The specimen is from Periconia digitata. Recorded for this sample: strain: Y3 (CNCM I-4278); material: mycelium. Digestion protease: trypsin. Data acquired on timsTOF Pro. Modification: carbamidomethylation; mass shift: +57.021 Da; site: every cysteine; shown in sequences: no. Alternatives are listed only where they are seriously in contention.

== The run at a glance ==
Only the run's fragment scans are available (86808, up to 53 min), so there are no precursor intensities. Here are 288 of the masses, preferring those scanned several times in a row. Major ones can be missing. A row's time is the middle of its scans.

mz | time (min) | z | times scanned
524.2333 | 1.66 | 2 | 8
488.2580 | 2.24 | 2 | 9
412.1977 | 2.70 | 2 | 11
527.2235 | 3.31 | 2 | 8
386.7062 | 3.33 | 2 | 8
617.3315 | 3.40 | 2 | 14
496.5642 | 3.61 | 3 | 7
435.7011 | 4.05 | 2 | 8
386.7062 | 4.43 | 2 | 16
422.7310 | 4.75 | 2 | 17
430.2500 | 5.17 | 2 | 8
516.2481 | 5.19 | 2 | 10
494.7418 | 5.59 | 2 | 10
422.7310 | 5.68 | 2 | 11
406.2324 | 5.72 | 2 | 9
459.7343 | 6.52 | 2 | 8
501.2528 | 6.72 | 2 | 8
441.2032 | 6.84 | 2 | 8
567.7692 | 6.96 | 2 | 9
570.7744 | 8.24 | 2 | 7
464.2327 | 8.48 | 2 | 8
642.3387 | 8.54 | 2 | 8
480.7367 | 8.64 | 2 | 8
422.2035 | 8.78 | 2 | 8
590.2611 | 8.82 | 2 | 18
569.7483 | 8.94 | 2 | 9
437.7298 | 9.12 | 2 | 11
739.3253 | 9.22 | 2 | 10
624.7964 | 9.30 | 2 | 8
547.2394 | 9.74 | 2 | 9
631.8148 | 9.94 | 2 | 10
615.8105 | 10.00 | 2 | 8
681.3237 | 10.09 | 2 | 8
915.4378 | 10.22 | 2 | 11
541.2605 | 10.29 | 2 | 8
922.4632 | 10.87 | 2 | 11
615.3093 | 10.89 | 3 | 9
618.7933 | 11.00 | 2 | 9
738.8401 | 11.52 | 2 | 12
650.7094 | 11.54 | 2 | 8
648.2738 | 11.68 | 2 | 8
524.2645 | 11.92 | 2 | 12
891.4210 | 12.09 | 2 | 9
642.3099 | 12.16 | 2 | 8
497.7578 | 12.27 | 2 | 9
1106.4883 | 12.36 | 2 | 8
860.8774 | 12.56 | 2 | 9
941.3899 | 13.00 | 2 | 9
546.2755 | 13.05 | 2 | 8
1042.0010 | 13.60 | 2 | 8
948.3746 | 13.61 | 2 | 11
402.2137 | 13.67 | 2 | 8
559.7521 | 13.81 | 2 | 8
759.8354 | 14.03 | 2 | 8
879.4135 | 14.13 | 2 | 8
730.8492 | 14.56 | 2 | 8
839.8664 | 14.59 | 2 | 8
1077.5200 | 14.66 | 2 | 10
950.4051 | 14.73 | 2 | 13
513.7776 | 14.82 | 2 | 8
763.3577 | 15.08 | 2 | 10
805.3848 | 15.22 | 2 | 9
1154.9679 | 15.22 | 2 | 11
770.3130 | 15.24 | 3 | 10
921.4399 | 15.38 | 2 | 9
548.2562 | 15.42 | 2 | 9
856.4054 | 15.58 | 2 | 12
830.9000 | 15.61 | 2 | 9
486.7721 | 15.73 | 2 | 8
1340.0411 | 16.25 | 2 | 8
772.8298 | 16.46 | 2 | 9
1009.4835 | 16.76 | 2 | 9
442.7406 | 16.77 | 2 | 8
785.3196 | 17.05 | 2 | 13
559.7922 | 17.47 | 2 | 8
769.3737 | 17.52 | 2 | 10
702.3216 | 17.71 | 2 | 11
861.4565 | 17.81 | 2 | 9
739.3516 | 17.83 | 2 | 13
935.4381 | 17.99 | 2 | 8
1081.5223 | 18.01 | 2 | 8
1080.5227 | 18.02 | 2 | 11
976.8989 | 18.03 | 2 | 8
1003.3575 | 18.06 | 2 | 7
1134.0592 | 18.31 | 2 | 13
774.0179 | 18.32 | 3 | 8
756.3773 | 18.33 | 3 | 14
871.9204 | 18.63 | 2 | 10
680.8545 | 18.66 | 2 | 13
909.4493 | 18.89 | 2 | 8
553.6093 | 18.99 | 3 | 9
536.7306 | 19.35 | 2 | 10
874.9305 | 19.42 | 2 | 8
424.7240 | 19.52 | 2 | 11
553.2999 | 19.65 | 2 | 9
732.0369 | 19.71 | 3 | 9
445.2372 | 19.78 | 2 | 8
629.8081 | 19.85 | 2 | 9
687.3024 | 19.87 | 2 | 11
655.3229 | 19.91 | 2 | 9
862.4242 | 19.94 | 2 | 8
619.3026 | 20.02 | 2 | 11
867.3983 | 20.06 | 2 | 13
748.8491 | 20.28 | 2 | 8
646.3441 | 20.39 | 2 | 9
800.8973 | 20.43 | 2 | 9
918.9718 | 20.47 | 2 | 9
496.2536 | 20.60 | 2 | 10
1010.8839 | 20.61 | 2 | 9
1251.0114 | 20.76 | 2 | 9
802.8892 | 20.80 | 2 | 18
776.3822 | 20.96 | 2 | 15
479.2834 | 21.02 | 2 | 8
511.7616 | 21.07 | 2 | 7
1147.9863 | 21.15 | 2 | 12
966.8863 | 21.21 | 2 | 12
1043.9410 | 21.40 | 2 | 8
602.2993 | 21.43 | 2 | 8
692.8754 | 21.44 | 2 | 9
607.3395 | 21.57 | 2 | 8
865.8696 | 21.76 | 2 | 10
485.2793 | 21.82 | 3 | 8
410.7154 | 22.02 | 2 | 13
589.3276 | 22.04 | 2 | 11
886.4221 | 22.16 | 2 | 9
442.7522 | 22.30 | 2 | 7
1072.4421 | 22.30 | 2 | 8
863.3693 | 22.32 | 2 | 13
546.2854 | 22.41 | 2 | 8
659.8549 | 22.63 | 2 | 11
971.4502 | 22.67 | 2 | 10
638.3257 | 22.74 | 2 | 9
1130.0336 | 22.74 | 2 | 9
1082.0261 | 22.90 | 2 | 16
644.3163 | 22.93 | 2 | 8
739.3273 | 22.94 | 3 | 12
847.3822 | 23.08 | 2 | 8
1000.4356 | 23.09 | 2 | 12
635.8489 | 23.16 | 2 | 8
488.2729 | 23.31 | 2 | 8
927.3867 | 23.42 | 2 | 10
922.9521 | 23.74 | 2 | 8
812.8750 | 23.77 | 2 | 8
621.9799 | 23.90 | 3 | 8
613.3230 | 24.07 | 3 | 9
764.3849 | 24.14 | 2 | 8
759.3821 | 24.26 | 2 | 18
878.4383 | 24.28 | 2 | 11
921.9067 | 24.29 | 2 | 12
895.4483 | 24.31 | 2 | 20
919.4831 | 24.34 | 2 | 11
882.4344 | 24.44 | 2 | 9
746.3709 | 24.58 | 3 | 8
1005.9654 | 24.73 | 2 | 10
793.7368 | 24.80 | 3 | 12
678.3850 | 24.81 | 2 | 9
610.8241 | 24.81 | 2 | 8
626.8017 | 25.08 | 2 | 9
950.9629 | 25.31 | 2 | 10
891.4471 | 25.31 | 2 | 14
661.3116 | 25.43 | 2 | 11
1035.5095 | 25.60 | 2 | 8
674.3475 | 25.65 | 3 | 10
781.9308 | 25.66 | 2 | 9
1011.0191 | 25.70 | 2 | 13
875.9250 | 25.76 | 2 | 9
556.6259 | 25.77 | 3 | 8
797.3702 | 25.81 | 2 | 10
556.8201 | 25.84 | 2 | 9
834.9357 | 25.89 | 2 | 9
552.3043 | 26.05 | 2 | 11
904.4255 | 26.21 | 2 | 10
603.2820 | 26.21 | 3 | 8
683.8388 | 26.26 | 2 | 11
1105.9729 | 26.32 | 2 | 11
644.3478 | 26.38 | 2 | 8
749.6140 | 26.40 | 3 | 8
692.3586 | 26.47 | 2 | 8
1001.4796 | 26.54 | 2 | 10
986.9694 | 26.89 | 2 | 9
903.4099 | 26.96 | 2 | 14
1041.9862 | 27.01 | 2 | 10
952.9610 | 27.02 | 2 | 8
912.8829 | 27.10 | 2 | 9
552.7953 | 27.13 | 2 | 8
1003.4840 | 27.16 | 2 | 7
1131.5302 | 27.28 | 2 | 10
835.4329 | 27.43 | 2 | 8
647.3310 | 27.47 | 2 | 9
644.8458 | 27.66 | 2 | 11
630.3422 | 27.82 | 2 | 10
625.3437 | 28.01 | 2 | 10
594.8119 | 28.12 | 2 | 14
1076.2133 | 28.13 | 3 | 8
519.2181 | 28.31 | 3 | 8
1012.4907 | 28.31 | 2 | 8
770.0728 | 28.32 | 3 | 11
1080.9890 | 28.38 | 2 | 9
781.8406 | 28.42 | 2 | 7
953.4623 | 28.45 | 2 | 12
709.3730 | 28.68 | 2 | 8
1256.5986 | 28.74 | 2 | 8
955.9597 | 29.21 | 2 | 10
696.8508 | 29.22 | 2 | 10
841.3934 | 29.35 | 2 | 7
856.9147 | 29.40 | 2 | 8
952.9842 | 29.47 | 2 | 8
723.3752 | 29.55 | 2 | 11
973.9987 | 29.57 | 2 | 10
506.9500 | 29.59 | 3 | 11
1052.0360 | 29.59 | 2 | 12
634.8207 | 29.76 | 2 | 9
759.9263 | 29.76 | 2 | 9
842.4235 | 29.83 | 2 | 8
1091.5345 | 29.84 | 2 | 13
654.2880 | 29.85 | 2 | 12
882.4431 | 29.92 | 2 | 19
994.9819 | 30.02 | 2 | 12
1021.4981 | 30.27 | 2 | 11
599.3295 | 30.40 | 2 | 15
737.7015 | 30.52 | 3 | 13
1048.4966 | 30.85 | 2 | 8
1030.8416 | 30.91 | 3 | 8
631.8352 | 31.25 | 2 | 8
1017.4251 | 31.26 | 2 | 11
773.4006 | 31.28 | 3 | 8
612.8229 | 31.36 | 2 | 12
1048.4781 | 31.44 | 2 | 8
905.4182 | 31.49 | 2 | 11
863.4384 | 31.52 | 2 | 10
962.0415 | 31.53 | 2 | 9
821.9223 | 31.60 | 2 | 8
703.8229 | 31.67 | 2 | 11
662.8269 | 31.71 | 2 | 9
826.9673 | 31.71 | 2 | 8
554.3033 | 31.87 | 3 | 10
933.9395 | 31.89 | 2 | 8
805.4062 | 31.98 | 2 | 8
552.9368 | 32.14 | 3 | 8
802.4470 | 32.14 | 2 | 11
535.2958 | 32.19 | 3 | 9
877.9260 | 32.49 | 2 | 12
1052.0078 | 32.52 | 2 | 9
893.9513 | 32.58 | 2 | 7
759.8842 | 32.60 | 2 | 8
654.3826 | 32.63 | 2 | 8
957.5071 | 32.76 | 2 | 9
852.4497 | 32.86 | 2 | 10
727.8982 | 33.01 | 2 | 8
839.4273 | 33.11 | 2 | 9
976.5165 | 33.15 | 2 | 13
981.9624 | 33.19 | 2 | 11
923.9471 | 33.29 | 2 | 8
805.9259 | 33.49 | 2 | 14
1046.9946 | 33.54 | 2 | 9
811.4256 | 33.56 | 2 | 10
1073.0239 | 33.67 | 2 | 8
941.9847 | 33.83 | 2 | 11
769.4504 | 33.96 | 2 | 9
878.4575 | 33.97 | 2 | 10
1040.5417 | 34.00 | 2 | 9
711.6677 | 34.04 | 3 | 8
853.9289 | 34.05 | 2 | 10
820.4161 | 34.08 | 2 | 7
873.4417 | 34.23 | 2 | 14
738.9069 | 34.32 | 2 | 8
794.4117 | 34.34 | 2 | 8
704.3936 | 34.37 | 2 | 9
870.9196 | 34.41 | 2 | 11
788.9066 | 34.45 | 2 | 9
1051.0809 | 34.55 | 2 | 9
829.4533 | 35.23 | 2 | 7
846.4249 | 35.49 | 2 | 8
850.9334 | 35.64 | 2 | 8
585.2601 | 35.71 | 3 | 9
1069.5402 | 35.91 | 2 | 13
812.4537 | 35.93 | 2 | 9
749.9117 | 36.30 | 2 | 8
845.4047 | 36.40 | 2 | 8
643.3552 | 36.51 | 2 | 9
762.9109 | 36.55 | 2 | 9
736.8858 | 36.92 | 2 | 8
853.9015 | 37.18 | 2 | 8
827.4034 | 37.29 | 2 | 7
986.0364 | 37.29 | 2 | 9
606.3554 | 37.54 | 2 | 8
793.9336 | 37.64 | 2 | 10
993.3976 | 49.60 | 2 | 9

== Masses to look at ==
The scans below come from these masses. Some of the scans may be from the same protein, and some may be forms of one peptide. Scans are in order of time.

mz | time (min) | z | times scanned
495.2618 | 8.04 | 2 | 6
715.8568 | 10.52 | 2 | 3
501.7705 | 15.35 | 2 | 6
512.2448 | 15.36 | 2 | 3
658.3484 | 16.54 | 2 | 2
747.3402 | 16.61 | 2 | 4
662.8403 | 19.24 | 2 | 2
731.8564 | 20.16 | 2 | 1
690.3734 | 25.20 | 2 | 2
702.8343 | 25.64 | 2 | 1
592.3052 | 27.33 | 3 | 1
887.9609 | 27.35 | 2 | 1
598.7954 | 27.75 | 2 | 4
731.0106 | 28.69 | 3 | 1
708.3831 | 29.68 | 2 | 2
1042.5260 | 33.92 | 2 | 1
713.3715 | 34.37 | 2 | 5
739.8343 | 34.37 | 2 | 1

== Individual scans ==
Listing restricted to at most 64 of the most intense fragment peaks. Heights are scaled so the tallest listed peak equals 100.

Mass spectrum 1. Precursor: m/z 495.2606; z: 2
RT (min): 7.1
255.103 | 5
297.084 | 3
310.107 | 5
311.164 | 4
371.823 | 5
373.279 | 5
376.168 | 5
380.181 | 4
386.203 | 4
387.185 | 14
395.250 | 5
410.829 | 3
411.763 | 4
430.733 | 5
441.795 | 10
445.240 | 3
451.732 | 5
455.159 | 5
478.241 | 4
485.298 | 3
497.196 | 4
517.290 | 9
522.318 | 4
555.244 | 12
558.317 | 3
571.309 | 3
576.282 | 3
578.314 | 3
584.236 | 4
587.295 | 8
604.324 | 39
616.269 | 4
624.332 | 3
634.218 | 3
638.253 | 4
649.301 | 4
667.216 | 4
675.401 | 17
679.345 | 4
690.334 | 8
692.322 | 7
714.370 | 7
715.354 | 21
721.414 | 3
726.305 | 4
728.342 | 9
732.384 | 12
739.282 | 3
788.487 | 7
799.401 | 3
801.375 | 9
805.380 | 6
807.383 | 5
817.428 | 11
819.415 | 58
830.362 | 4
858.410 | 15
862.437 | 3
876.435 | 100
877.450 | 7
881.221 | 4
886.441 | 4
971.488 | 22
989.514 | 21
Match: LGSQSIQEK [near certain]
From: S-(hydroxymethyl)glutathione dehydrogenase (PDIGIT_LOCUS5901, A0A9W4XIH2)
Ions assigned: 876.435: y8, 819.415: y7, 604.324: y5, 989.514: precursor, 715.354: y6-NH3, 387.185: y3-NH3, 732.384: y6, 517.290: y4, 587.295: y5-NH3, 714.370: b7, 386.203: b4

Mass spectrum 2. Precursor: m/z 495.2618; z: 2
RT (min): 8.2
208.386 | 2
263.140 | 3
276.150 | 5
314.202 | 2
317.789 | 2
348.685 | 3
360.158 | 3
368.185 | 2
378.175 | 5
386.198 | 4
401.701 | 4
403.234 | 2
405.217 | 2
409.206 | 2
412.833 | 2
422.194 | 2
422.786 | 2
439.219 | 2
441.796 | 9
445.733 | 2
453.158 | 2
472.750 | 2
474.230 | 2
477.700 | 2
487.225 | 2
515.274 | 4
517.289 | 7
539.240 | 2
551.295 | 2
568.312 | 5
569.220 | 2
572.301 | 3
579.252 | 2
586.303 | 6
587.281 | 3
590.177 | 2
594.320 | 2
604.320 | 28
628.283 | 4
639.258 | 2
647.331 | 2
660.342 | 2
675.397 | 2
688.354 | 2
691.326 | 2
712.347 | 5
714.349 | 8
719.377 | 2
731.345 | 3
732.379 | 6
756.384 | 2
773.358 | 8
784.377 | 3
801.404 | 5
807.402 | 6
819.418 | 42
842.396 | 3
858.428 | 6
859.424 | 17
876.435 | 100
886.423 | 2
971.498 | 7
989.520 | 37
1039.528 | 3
The same precursor as scan 1. Shared peaks include that scan's b4, y4, y5, y6, y7 and y8.
Match: LGSQSIQEK [near certain]
From: S-(hydroxymethyl)glutathione dehydrogenase (PDIGIT_LOCUS5901, A0A9W4XIH2)
Ions assigned: 876.435: y8, 819.418: y7, 604.320: y5, 517.289: y4, 586.303: b6, 732.379: y6, 858.428: y8-H2O, 568.312: b6-H2O, 276.150: y2, 801.404: y7-H2O, 386.198: b4, 401.701: y7-NH3 2+, 368.185: b4-H2O

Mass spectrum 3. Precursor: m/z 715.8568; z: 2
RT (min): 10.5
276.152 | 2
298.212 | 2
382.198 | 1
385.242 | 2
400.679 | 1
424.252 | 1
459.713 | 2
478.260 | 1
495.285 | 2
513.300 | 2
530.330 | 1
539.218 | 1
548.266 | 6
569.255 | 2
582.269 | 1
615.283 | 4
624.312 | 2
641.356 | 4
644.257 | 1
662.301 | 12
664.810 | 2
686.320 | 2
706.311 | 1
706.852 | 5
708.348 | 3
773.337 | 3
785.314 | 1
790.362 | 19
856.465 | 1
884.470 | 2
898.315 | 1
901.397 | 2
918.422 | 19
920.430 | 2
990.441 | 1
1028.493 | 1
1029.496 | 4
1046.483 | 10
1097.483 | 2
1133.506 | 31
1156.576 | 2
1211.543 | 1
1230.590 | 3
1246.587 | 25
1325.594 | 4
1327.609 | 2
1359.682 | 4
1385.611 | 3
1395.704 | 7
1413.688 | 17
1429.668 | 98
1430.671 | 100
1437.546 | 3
Match: ALLSQQQNGSGAEK [near certain]
From: Pyridoxal phosphate homeostasis protein (PDIGIT_LOCUS13197, A0A9W4UQ45)
Ions assigned: 1133.506: y11, 1246.587: y12, 918.422: y9, 790.362: y8, 662.301: y7, 1046.483: y10, 548.266: y6, 706.852: precursor-H2O 2+, 615.283: y12-NH3 2+, 1359.682: y13, 641.356: b6, 773.337: y8-NH3, 901.397: y9-NH3, 298.212: b3, 385.242: b4, 276.152: y2, 513.300: b5, 459.713: y9 2+, 495.285: b5-H2O

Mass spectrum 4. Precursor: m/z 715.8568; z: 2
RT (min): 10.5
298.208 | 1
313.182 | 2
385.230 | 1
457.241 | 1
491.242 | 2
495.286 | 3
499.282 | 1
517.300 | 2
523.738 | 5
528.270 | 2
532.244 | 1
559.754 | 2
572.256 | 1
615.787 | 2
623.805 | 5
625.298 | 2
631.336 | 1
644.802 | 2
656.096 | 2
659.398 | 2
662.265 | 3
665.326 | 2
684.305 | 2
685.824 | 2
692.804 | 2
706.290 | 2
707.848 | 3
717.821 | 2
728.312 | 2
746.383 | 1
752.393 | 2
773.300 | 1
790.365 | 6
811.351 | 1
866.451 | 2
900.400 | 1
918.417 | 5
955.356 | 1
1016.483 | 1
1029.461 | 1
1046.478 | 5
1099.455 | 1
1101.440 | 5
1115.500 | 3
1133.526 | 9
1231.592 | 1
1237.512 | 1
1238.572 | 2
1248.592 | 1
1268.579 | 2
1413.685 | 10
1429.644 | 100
Same precursor as scan 3 and at about the same time. Shared peaks include that scan's b3, y8, y9, y10 and y11.
Match: ALLSQQQNGSGAEK [very likely]
From: Pyridoxal phosphate homeostasis protein (PDIGIT_LOCUS13197, A0A9W4UQ45)
Ions assigned: 1133.526: y11, 790.365: y8, 523.738: y10 2+, 918.417: y9, 1046.478: y10, 623.805: y12 2+, 495.286: b5-H2O, 1115.500: y11-H2O, 866.451: b8-NH3, 491.242: y5, 752.393: b7-NH3, 1029.461: y10-NH3, 298.208: b3, 900.400: y9-H2O

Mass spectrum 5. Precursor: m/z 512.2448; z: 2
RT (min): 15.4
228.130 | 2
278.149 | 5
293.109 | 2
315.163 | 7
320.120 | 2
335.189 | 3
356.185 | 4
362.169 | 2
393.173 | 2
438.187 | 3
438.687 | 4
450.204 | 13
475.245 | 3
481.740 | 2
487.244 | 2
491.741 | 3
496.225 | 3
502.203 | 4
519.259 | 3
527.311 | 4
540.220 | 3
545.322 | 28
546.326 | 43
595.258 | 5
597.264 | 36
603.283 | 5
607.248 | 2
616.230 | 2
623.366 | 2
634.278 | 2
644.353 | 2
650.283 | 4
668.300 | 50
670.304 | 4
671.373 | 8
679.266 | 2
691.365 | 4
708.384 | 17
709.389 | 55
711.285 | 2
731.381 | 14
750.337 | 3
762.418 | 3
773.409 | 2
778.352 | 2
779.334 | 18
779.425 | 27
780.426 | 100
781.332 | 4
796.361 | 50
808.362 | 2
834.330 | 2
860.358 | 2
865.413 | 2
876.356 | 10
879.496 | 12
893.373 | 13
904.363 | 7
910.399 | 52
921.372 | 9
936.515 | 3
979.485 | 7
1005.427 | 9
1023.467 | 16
Match: INQAFGDMK [near certain]
From: S-(hydroxymethyl)glutathione dehydrogenase (PDIGIT_LOCUS5901, A0A9W4XIH2)
Ions assigned: 910.399: y8, 668.300: y6, 796.361: y7, 597.264: y5, 779.334: y7-NH3, 893.373: y8-NH3, 450.204: y4, 278.149: y2, 650.283: y6-H2O, 356.185: b3, 393.173: y3, 228.130: b2, 860.358: b8-NH3, 778.352: y7-H2O, 320.120: FGD internal

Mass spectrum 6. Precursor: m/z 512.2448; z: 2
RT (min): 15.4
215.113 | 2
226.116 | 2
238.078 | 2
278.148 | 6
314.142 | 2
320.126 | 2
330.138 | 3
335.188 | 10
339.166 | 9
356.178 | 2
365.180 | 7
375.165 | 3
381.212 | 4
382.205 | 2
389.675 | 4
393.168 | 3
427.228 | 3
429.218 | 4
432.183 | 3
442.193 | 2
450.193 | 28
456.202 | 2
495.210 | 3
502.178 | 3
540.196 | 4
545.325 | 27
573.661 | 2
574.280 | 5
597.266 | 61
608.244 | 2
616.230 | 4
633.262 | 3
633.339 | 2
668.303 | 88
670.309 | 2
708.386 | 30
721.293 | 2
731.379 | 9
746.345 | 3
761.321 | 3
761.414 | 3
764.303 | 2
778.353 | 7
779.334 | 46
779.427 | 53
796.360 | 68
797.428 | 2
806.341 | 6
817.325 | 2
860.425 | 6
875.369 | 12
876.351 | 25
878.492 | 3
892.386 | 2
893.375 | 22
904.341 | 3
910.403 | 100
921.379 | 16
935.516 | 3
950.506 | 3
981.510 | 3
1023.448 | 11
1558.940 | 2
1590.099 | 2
The same precursor as scan 5 and at about the same time. The peaks in common include that scan's y2, y5, y6, y7 and y8.
Match: INQAFGDMK [near certain]
From: S-(hydroxymethyl)glutathione dehydrogenase (PDIGIT_LOCUS5901, A0A9W4XIH2)
Ions assigned: 910.403: y8, 668.303: y6, 796.360: y7, 597.266: y5, 779.334: y7-NH3, 893.375: y8-NH3, 339.166: b3-NH3, 778.353: y7-H2O, 278.148: y2, 389.675: y7-H2O 2+, 427.228: b4, 375.165: y3-H2O, 746.345: b7, 314.142: NQA internal, 892.386: y8-H2O

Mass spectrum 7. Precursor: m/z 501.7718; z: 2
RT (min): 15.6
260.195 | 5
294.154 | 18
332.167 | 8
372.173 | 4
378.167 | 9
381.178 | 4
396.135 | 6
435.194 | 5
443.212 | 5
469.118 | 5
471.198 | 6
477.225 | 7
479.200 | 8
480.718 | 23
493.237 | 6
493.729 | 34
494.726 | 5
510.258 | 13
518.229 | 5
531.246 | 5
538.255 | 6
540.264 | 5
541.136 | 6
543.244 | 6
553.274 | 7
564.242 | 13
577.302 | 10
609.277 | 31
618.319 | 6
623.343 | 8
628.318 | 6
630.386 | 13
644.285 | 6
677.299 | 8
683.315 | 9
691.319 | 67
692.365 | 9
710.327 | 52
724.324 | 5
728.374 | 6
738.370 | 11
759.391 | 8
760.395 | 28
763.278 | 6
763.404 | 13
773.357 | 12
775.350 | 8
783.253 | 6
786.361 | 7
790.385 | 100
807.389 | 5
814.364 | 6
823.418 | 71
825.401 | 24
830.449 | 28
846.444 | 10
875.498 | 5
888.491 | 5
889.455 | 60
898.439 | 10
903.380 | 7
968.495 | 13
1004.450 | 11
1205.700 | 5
Match: IVVDVNDTK [very likely]
From: S-(hydroxymethyl)glutathione dehydrogenase (PDIGIT_LOCUS5901, A0A9W4XIH2)
Ions assigned: 790.385: y7, 691.319: y6, 889.455: y8, 773.357: y7-NH3, 738.370: b7-NH3, 623.343: b6-NH3, 477.225: y4

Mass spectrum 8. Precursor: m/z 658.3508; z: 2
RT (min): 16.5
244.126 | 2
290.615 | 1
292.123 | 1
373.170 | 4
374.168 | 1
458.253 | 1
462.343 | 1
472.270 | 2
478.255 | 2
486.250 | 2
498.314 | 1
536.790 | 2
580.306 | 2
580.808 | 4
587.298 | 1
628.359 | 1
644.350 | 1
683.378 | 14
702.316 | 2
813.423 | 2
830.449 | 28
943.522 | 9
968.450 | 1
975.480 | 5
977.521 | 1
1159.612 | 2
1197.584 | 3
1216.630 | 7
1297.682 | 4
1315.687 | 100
Match: VGSEIFGERPPK [near certain]
From: Pyridoxal phosphate homeostasis protein (PDIGIT_LOCUS13197, A0A9W4UQ45)
Ions assigned: 1315.687: precursor, 830.449: y7, 683.378: y6, 943.522: y8, 1216.630: y11, 975.480: b9, 373.170: b4, 1159.612: y10, 813.423: y7-NH3, 486.250: b5, 536.790: y9 2+, 580.306: y10 2+, 472.270: y8 2+, 244.126: b3

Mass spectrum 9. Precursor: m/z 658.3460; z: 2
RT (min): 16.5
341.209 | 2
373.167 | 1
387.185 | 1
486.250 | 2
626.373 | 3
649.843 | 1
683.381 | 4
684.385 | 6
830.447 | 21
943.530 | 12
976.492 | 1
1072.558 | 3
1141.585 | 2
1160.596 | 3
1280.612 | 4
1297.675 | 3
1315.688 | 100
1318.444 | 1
Same precursor as scan 8 and at about the same time. Shared peaks include scan 8's b4, b5, y6, y7 and y8.
Match: VGSEIFGERPPK [very likely]
From: Pyridoxal phosphate homeostasis protein (PDIGIT_LOCUS13197, A0A9W4UQ45)
Ions assigned: 1315.688: precursor, 830.447: y7, 943.530: y8, 683.381: y6, 1072.558: b10, 626.373: y5, 1141.585: y10-H2O, 486.250: b5, 373.167: b4, 649.843: precursor-NH3 2+, 387.185: GSEI internal

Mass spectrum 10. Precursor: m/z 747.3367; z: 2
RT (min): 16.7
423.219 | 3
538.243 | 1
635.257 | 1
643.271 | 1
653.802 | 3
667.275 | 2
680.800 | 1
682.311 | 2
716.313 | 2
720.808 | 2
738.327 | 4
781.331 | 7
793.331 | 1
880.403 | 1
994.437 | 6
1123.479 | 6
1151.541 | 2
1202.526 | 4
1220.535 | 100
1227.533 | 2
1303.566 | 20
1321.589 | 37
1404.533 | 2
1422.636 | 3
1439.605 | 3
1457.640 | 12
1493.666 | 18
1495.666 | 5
Match: ATTPENVNEDFEK [near certain]
From: Pyridoxal phosphate homeostasis protein (PDIGIT_LOCUS13197, A0A9W4UQ45)
Ions assigned: 1220.535: y10, 1321.589: y11, 1303.566: y11-H2O, 1493.666: precursor, 781.331: y6, 994.437: y8, 1123.479: y9, 1202.526: y10-H2O, 738.327: precursor-H2O 2+, 1422.636: y12, 423.219: y3, 880.403: y7, 538.243: y4

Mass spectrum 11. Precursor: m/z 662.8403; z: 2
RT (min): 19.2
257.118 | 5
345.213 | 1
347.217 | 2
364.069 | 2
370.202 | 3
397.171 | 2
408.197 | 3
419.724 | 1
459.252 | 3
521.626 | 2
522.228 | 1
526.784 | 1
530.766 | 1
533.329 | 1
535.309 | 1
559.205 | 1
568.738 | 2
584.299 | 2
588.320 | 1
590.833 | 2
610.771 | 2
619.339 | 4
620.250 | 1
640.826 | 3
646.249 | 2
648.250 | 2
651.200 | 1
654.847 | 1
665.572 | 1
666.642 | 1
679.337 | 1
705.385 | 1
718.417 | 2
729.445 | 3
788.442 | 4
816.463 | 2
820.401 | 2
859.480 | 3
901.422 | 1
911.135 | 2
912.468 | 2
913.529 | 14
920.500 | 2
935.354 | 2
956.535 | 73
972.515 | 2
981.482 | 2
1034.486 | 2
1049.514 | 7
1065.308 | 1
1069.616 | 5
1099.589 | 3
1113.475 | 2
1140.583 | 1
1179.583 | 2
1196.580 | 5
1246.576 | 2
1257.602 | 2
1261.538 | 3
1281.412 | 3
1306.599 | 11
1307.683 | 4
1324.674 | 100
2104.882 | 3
Match: KFGATDFVNPTK [very likely]
From: S-(hydroxymethyl)glutathione dehydrogenase (PDIGIT_LOCUS5901, A0A9W4XIH2)
Ions assigned: 1324.674: precursor, 1049.514: y10, 1196.580: y11, 459.252: y4, 345.213: y3, 705.385: y6
Another precursor seems to contribute: GAQLPAAVTTTPAK [z=2] - 370.202: b4, 788.442: y8, 859.480: y9, 956.535: y10, 1069.616: y11

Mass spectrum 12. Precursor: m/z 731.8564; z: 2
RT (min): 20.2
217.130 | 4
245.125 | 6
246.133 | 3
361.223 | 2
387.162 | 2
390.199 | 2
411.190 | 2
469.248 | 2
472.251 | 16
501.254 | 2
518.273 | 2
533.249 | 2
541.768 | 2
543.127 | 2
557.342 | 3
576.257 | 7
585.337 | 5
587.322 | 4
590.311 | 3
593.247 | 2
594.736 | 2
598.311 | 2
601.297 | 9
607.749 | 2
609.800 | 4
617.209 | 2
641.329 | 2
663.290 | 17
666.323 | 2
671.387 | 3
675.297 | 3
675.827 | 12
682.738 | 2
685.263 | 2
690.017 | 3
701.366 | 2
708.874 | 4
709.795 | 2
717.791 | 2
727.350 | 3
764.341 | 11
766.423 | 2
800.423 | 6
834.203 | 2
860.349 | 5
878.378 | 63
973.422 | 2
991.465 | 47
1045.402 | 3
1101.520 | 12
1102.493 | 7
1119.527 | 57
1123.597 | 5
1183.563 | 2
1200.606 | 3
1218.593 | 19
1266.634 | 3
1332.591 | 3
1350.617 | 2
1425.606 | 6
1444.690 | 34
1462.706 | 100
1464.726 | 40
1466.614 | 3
Match: IMVQINTSGEENK [near certain]
From: Pyridoxal phosphate homeostasis protein (PDIGIT_LOCUS13197, A0A9W4UQ45)
Ions assigned: 1462.706: precursor, 878.378: y8, 1119.527: y10, 991.465: y9, 1218.593: y11, 663.290: y6, 472.251: b4, 1101.520: y10-H2O, 764.341: y7, 601.297: y11-NH3 2+, 576.257: y5, 1102.493: y10-NH3, 800.423: b7, 585.337: b5, 609.800: y11 2+, 557.342: a5, 1200.606: y11-H2O, 1332.591: y12-NH3, 666.323: y12-H2O 2+, 390.199: y3

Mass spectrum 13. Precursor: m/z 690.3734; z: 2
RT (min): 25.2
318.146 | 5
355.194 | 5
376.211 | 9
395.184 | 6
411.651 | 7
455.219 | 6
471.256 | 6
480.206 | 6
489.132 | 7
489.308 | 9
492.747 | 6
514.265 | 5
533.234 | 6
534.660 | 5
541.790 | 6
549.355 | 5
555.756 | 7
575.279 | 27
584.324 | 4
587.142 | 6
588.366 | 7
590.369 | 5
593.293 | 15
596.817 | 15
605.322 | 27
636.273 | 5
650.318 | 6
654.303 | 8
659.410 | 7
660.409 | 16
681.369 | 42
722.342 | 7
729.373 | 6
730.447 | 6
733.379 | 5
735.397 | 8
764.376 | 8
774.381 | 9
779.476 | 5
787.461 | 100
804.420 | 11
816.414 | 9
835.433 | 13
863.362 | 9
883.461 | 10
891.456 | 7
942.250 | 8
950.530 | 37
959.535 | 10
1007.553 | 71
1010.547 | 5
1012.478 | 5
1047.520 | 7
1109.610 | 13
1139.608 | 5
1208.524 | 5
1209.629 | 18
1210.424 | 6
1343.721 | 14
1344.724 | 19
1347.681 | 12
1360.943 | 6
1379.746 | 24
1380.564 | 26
Match: GITTGYGAAVITAGK [near certain]
From: S-(hydroxymethyl)glutathione dehydrogenase (PDIGIT_LOCUS5901, A0A9W4XIH2)
Ions assigned: 787.461: y9, 1007.553: y11, 681.369: precursor-H2O 2+, 950.530: y10, 575.279: b6-H2O, 605.322: y13 2+, 1379.746: precursor, 1209.629: y13, 596.817: y13-NH3 2+, 593.293: b6, 489.308: y5, 774.381: b9-H2O, 588.366: y6, 659.410: y7, 891.456: b10, 650.318: b7, 730.447: y8, 355.194: b4-H2O

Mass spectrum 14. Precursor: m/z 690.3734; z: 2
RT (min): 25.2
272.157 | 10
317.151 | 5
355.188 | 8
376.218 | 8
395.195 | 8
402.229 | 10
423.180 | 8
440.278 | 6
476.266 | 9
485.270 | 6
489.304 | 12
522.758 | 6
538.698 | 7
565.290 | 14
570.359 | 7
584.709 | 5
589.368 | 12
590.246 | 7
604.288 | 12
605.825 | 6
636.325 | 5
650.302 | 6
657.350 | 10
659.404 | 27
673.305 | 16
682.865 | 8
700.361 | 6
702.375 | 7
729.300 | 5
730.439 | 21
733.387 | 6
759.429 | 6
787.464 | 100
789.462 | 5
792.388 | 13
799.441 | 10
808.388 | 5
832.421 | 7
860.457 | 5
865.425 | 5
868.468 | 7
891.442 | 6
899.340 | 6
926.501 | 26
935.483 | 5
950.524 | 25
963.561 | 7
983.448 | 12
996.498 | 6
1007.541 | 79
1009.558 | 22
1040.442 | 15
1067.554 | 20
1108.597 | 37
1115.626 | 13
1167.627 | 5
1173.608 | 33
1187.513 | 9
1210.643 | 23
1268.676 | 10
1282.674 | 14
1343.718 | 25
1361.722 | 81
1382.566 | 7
The same precursor as scan 13 and at about the same time. The peaks in common include that scan's b7, b10, y5, y7, y8, y9, y10 and y11.
Match: GITTGYGAAVITAGK [near certain]
From: S-(hydroxymethyl)glutathione dehydrogenase (PDIGIT_LOCUS5901, A0A9W4XIH2)
Ions assigned: 787.464: y9, 1007.541: y11, 1108.597: y12, 659.404: y7, 950.524: y10, 730.439: y8, 792.388: b9, 489.304: y5, 272.157: b3, 376.218: y4, 570.359: y6-H2O, 650.302: b7, 891.442: b10

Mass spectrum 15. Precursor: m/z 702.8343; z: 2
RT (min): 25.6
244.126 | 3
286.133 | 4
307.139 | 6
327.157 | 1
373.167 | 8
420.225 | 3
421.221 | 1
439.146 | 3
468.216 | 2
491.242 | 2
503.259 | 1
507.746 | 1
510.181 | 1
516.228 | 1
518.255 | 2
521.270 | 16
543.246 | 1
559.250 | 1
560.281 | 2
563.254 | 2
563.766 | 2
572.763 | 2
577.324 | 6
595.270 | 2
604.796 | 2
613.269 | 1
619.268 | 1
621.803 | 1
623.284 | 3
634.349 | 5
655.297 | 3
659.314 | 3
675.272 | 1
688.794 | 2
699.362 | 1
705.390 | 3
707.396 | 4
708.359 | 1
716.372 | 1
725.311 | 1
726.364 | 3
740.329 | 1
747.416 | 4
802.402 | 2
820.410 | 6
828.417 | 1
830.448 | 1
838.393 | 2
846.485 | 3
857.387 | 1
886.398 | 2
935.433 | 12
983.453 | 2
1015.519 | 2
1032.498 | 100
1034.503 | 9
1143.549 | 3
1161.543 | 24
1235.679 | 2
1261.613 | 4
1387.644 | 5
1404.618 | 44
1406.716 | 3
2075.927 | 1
Match: SGVEPDDALTLCK [near certain]
From: Pyridoxal phosphate homeostasis protein (PDIGIT_LOCUS13197, A0A9W4UQ45)
Ions assigned: 1032.498: y9, 1161.543: y10, 521.270: y4, 935.433: y8, 373.167: b4, 307.139: y2, 820.410: y7, 634.349: y5, 244.126: b3, 420.225: y3, 705.390: y6, 659.314: y12 2+, 572.763: y10-NH3 2+, 468.216: y8 2+, 802.402: y7-H2O, 503.259: y4-H2O, 621.803: y11-H2O 2+, 507.746: y9-H2O 2+

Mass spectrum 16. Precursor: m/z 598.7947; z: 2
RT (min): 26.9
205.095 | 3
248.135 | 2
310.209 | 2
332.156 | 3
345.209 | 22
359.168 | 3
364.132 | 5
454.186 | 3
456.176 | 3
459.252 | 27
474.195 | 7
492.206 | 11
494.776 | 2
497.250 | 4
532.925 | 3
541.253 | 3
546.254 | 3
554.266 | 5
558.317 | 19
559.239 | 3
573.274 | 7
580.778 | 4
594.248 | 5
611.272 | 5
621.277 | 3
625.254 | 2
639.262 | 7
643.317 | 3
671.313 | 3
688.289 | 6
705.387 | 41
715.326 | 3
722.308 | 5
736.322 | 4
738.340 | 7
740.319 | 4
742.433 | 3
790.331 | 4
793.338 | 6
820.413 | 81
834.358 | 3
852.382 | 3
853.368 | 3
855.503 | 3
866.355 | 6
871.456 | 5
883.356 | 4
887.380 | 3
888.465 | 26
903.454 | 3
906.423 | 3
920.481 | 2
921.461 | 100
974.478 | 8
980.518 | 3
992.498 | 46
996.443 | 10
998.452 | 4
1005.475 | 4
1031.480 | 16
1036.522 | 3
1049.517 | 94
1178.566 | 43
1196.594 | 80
Compared with scan 11, this peptide measures about 128.09 Da lighter. The peaks in common include that scan's y3, y4, y6 and y10.
Match: FGATDFVNPTK [near certain]
From: S-(hydroxymethyl)glutathione dehydrogenase (PDIGIT_LOCUS5901, A0A9W4XIH2)
Ions assigned: 921.461: y8, 1049.517: y10, 820.413: y7, 992.498: y9, 705.387: y6, 459.252: y4, 345.209: y3, 558.317: y5, 492.206: b5, 974.478: y9-H2O, 738.340: b7, 474.195: b5-H2O, 359.168: b4-H2O, 903.454: y8-H2O, 852.382: b8, 205.095: b2, 248.135: a3
Another precursor seems to contribute: HDEISTGFIGYEDGPR [z=3] - 736.322: y6, 740.319: b7, 793.338: y7, 887.380: b8, 906.423: y8

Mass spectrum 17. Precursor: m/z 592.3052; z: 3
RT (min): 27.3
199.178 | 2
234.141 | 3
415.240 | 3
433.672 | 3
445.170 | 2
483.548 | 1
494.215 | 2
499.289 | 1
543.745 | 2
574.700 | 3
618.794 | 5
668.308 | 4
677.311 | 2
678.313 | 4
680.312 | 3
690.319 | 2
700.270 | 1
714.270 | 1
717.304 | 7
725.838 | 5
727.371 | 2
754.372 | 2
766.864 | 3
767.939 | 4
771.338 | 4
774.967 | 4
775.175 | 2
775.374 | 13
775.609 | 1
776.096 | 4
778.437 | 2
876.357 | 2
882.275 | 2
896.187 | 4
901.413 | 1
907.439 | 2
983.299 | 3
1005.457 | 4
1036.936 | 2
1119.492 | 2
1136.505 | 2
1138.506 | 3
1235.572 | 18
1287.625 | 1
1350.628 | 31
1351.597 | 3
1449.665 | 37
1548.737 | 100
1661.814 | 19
Match: IIVVDVNDTKEEWSK [near certain]
From: S-(hydroxymethyl)glutathione dehydrogenase (PDIGIT_LOCUS5901, A0A9W4XIH2)
Ions assigned: 1548.737: y13, 1449.665: y12, 1661.814: y14, 1235.572: y10, 234.141: y2, 1136.505: y9, 199.178: a2, 907.439: y7

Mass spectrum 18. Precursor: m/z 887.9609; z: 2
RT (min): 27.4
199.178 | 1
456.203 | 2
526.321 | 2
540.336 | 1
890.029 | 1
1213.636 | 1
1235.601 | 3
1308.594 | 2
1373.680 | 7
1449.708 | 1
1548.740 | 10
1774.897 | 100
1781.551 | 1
Match: IIVVDVNDTKEEWSK [toss-up]
From: S-(hydroxymethyl)glutathione dehydrogenase (PDIGIT_LOCUS5901, A0A9W4XIH2), if the peptide is right
Ions assigned: 1548.740: y13, 1235.601: y10, 199.178: a2, 1449.708: y12, 540.336: b5

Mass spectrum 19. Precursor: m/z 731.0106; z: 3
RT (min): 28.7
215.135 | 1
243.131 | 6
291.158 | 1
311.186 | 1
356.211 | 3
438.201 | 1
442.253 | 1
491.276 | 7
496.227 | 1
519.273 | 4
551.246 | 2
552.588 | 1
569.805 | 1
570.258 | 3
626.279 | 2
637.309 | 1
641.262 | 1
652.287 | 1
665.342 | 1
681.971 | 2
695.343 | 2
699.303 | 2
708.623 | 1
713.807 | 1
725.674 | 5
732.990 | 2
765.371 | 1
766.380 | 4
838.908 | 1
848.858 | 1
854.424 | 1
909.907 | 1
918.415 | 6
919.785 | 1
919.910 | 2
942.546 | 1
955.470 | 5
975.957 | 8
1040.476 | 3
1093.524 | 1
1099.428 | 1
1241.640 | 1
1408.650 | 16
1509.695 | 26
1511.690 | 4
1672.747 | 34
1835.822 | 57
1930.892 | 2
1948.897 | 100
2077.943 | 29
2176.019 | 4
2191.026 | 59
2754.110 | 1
Match: IEIYYTGVCHTDAYTLSGK [very likely]
From: S-(hydroxymethyl)glutathione dehydrogenase (PDIGIT_LOCUS5901, A0A9W4XIH2)
Ions assigned: 1948.897: y17, 2191.026: precursor, 1835.822: y16, 1672.747: y15, 2077.943: y18, 1509.695: y14, 1408.650: y13, 243.131: b2, 918.415: y16 2+, 955.470: y9, 519.273: b4, 356.211: b3, 1930.892: y17-H2O, 854.424: y8, 215.135: a2, 765.371: b6-H2O, 909.907: y16-NH3 2+

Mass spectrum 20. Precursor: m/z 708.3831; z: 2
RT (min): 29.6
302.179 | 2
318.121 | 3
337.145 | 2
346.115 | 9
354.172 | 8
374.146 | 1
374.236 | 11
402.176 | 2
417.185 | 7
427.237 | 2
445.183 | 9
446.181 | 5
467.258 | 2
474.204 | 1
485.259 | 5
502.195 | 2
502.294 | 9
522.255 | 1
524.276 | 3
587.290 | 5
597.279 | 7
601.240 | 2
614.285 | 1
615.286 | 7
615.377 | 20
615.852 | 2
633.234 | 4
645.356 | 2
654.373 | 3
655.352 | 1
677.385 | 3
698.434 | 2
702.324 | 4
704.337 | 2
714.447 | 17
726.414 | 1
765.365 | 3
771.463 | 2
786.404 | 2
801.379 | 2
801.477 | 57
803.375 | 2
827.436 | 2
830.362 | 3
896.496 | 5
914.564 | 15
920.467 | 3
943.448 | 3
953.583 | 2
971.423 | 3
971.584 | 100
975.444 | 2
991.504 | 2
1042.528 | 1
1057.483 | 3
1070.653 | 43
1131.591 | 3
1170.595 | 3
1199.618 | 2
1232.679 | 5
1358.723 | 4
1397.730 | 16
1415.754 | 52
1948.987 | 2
Match: GAGCVGLSVIQGAVK [near certain]
From: S-(hydroxymethyl)glutathione dehydrogenase (PDIGIT_LOCUS5901, A0A9W4XIH2)
Ions assigned: 971.584: y10, 801.477: y8, 1415.754: precursor, 1070.653: y11, 615.377: y6, 714.447: y7, 914.564: y9, 374.236: y4, 346.115: b4, 445.183: b5, 502.294: y5, 615.286: b7, 417.185: a5, 597.279: b7-H2O, 587.290: a7, 485.259: y5-NH3, 1358.723: y14, 702.324: b8, 318.121: a4, 1170.595: b13, 953.583: y10-H2O, 502.195: b6, 615.852: y12 2+, 801.379: b9, 374.146: GCVG internal, 1042.528: b11

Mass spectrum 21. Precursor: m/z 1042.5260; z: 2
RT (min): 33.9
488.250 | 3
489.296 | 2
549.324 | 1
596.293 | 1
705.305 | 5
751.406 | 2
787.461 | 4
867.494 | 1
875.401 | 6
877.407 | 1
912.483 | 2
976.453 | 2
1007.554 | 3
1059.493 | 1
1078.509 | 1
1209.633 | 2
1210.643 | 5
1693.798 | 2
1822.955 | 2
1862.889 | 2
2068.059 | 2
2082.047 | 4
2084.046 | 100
Against scan 13, the neutral mass is about 704.31 Da heavier. Recurring here: that scan's y5, y9, y11 and y13.
Match: TCLLGCGITTGYGAAVITAGK [very likely]
From: S-(hydroxymethyl)glutathione dehydrogenase (PDIGIT_LOCUS5901, A0A9W4XIH2)
Ions assigned: 2084.046: precursor, 875.401: b8, 705.305: b6, 787.461: y9, 1007.554: y11, 488.250: b4, 489.296: y5, 1209.633: y13, 1822.955: y19, 1862.889: b19-H2O, 976.453: b9, 1059.493: b10-H2O

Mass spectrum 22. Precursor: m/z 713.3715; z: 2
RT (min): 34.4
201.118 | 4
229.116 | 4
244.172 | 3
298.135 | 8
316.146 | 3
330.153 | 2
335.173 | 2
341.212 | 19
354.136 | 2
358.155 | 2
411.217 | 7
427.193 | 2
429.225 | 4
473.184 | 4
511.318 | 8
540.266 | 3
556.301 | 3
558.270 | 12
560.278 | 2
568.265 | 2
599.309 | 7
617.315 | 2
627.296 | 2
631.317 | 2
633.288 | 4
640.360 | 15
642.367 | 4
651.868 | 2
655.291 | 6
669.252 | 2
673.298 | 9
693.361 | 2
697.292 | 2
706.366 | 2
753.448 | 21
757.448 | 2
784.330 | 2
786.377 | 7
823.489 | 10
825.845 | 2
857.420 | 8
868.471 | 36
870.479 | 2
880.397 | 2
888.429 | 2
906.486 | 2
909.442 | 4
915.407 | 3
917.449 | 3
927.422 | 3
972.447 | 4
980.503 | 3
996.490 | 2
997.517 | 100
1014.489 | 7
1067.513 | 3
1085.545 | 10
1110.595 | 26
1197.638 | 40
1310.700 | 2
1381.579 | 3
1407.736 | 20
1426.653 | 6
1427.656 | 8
Match: DLSIEDIEVAPPK [near certain]
From: S-(hydroxymethyl)glutathione dehydrogenase (PDIGIT_LOCUS5901, A0A9W4XIH2)
Ions assigned: 997.517: y9, 1197.638: y11, 868.471: y8, 1110.595: y10, 753.448: y7, 341.212: y3, 640.360: y6, 558.270: b5, 1085.545: b10, 673.298: b6, 511.318: y5, 298.135: b3-H2O, 786.377: b7, 1014.489: b9, 599.309: y11 2+, 411.217: b4-H2O, 655.291: b6-H2O, 229.116: b2, 201.118: a2, 429.225: b4, 1067.513: b10-H2O, 316.146: b3, 915.407: b8, 540.266: b5-H2O, 980.503: y9-NH3, 358.155: IED internal, 996.490: b9-H2O, 1310.700: y12

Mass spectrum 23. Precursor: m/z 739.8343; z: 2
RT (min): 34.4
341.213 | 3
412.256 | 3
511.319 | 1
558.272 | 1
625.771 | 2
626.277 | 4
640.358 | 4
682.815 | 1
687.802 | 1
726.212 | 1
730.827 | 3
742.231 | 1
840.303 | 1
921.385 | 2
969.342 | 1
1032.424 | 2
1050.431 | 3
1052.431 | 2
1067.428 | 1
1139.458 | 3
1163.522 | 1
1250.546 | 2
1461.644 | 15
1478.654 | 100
Compared with scan 22, the neutral mass is about 52.93 Da heavier. Recurring here: scan 22's b5, y3, y5 and y6. Moved by the same mass: that scan's b6 to 726.212, b9 to 1067.428, y8 to 921.385, y9 to 1050.431, y10 to 1163.522.
Match: DLSIEDIEVAPPK and an iron(III) ion in place of three protons (+52.911 Da), position not fixed by the fragments [very likely]
From: S-(hydroxymethyl)glutathione dehydrogenase (PDIGIT_LOCUS5901, A0A9W4XIH2)
Ions assigned: 1478.654: precursor, 640.358: y6, 1050.431: y9, 341.213: y3, 412.256: y4, 730.827: precursor-H2O 2+, 1250.546: y11, 625.771: y11 2+, 921.385: y8, 1032.424: y9-H2O, 726.212: b6, 511.319: y5, 558.272: b5, 1067.428: b9, 1163.522: y10

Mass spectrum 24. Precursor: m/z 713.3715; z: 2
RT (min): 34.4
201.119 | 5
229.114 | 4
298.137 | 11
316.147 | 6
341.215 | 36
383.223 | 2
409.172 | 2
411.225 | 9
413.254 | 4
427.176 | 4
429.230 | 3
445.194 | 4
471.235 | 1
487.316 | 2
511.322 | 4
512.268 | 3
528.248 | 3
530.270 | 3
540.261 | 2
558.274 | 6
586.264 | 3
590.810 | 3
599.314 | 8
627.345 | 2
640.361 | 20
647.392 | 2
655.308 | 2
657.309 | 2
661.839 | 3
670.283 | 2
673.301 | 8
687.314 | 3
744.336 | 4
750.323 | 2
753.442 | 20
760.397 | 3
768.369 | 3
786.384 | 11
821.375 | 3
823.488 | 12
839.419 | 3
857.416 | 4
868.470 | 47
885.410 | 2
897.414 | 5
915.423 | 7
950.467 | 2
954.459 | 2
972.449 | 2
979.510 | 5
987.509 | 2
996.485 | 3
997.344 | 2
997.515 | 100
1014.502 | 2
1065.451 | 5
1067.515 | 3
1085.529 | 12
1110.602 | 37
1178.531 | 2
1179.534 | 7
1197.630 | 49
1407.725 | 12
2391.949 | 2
The same precursor as scan 22 and at about the same time. Shared peaks include scan 22's y5, y6, y7, y8, y9, y10, y11 and y11 2+.
Match: DLSIEDIEVAPPK [near certain]
From: S-(hydroxymethyl)glutathione dehydrogenase (PDIGIT_LOCUS5901, A0A9W4XIH2)
Ions assigned: 997.515: y9, 1197.630: y11, 868.470: y8, 1110.602: y10, 341.215: y3, 640.361: y6, 753.442: y7, 1085.529: b10, 298.137: b3-H2O, 786.384: b7, 411.225: b4-H2O, 599.314: y11 2+, 673.301: b6, 915.423: b8, 316.147: b3, 558.274: b5, 897.414: b8-H2O, 201.119: a2, 979.510: y9-H2O, 229.114: b2, 511.322: y5, 768.369: b7-H2O, 1067.515: b10-H2O, 429.230: b4, 996.485: b9-H2O, 590.810: y11-NH3 2+, 1014.502: b9, 540.261: b5-H2O

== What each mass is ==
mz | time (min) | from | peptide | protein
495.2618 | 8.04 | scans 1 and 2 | LGSQSIQEK | S-(hydroxymethyl)glutathione dehydrogenase (A0A9W4XIH2)
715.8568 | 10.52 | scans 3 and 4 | ALLSQQQNGSGAEK | Pyridoxal phosphate homeostasis protein (A0A9W4UQ45)
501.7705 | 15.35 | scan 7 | IVVDVNDTK | S-(hydroxymethyl)glutathione dehydrogenase (A0A9W4XIH2)
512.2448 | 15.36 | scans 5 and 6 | INQAFGDMK | S-(hydroxymethyl)glutathione dehydrogenase (A0A9W4XIH2)
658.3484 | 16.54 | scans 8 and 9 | VGSEIFGERPPK | Pyridoxal phosphate homeostasis protein (A0A9W4UQ45)
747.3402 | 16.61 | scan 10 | ATTPENVNEDFEK | Pyridoxal phosphate homeostasis protein (A0A9W4UQ45)
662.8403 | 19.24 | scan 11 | KFGATDFVNPTK | S-(hydroxymethyl)glutathione dehydrogenase (A0A9W4XIH2)
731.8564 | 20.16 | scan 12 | IMVQINTSGEENK | Pyridoxal phosphate homeostasis protein (A0A9W4UQ45)
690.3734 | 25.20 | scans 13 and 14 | GITTGYGAAVITAGK | S-(hydroxymethyl)glutathione dehydrogenase (A0A9W4XIH2)
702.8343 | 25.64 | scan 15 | SGVEPDDALTLCK | Pyridoxal phosphate homeostasis protein (A0A9W4UQ45)
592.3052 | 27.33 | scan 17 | IIVVDVNDTKEEWSK | S-(hydroxymethyl)glutathione dehydrogenase (A0A9W4XIH2)
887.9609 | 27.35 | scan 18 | IIVVDVNDTKEEWSK (uncertain) | S-(hydroxymethyl)glutathione dehydrogenase (A0A9W4XIH2), if the peptide is right
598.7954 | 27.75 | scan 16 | FGATDFVNPTK | S-(hydroxymethyl)glutathione dehydrogenase (A0A9W4XIH2)
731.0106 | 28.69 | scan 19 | IEIYYTGVCHTDAYTLSGK | S-(hydroxymethyl)glutathione dehydrogenase (A0A9W4XIH2)
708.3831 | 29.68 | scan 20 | GAGCVGLSVIQGAVK | S-(hydroxymethyl)glutathione dehydrogenase (A0A9W4XIH2)
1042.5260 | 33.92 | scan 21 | TCLLGCGITTGYGAAVITAGK | S-(hydroxymethyl)glutathione dehydrogenase (A0A9W4XIH2)
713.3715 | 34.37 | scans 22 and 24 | DLSIEDIEVAPPK | S-(hydroxymethyl)glutathione dehydrogenase (A0A9W4XIH2)
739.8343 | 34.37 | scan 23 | DLSIEDIEVAPPK plus an iron(III) ion in place of three protons (+52.911 Da), site not determined | S-(hydroxymethyl)glutathione dehydrogenase (A0A9W4XIH2)

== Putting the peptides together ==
- Scans 1, 2, 5, 6, 7, 11, 13, 14, 16, 17, 19, 20, 21, 22, 23 and 24: 11 peptides of S-(hydroxymethyl)glutathione dehydrogenase (PDIGIT_LOCUS5901, A0A9W4XIH2). These scans cover residues 23-35, 41-59, 173-193, 206-220, 226-261 and 363-371 of its 384 residues. Scan 18 may belong here too.
- Scans 3, 4, 8, 9, 10, 12 and 15: 5 peptides of Pyridoxal phosphate homeostasis protein (PDIGIT_LOCUS13197, A0A9W4UQ45). These scans cover residues 149-162, 165-190, 215-227 and 269-280 of its 285 residues.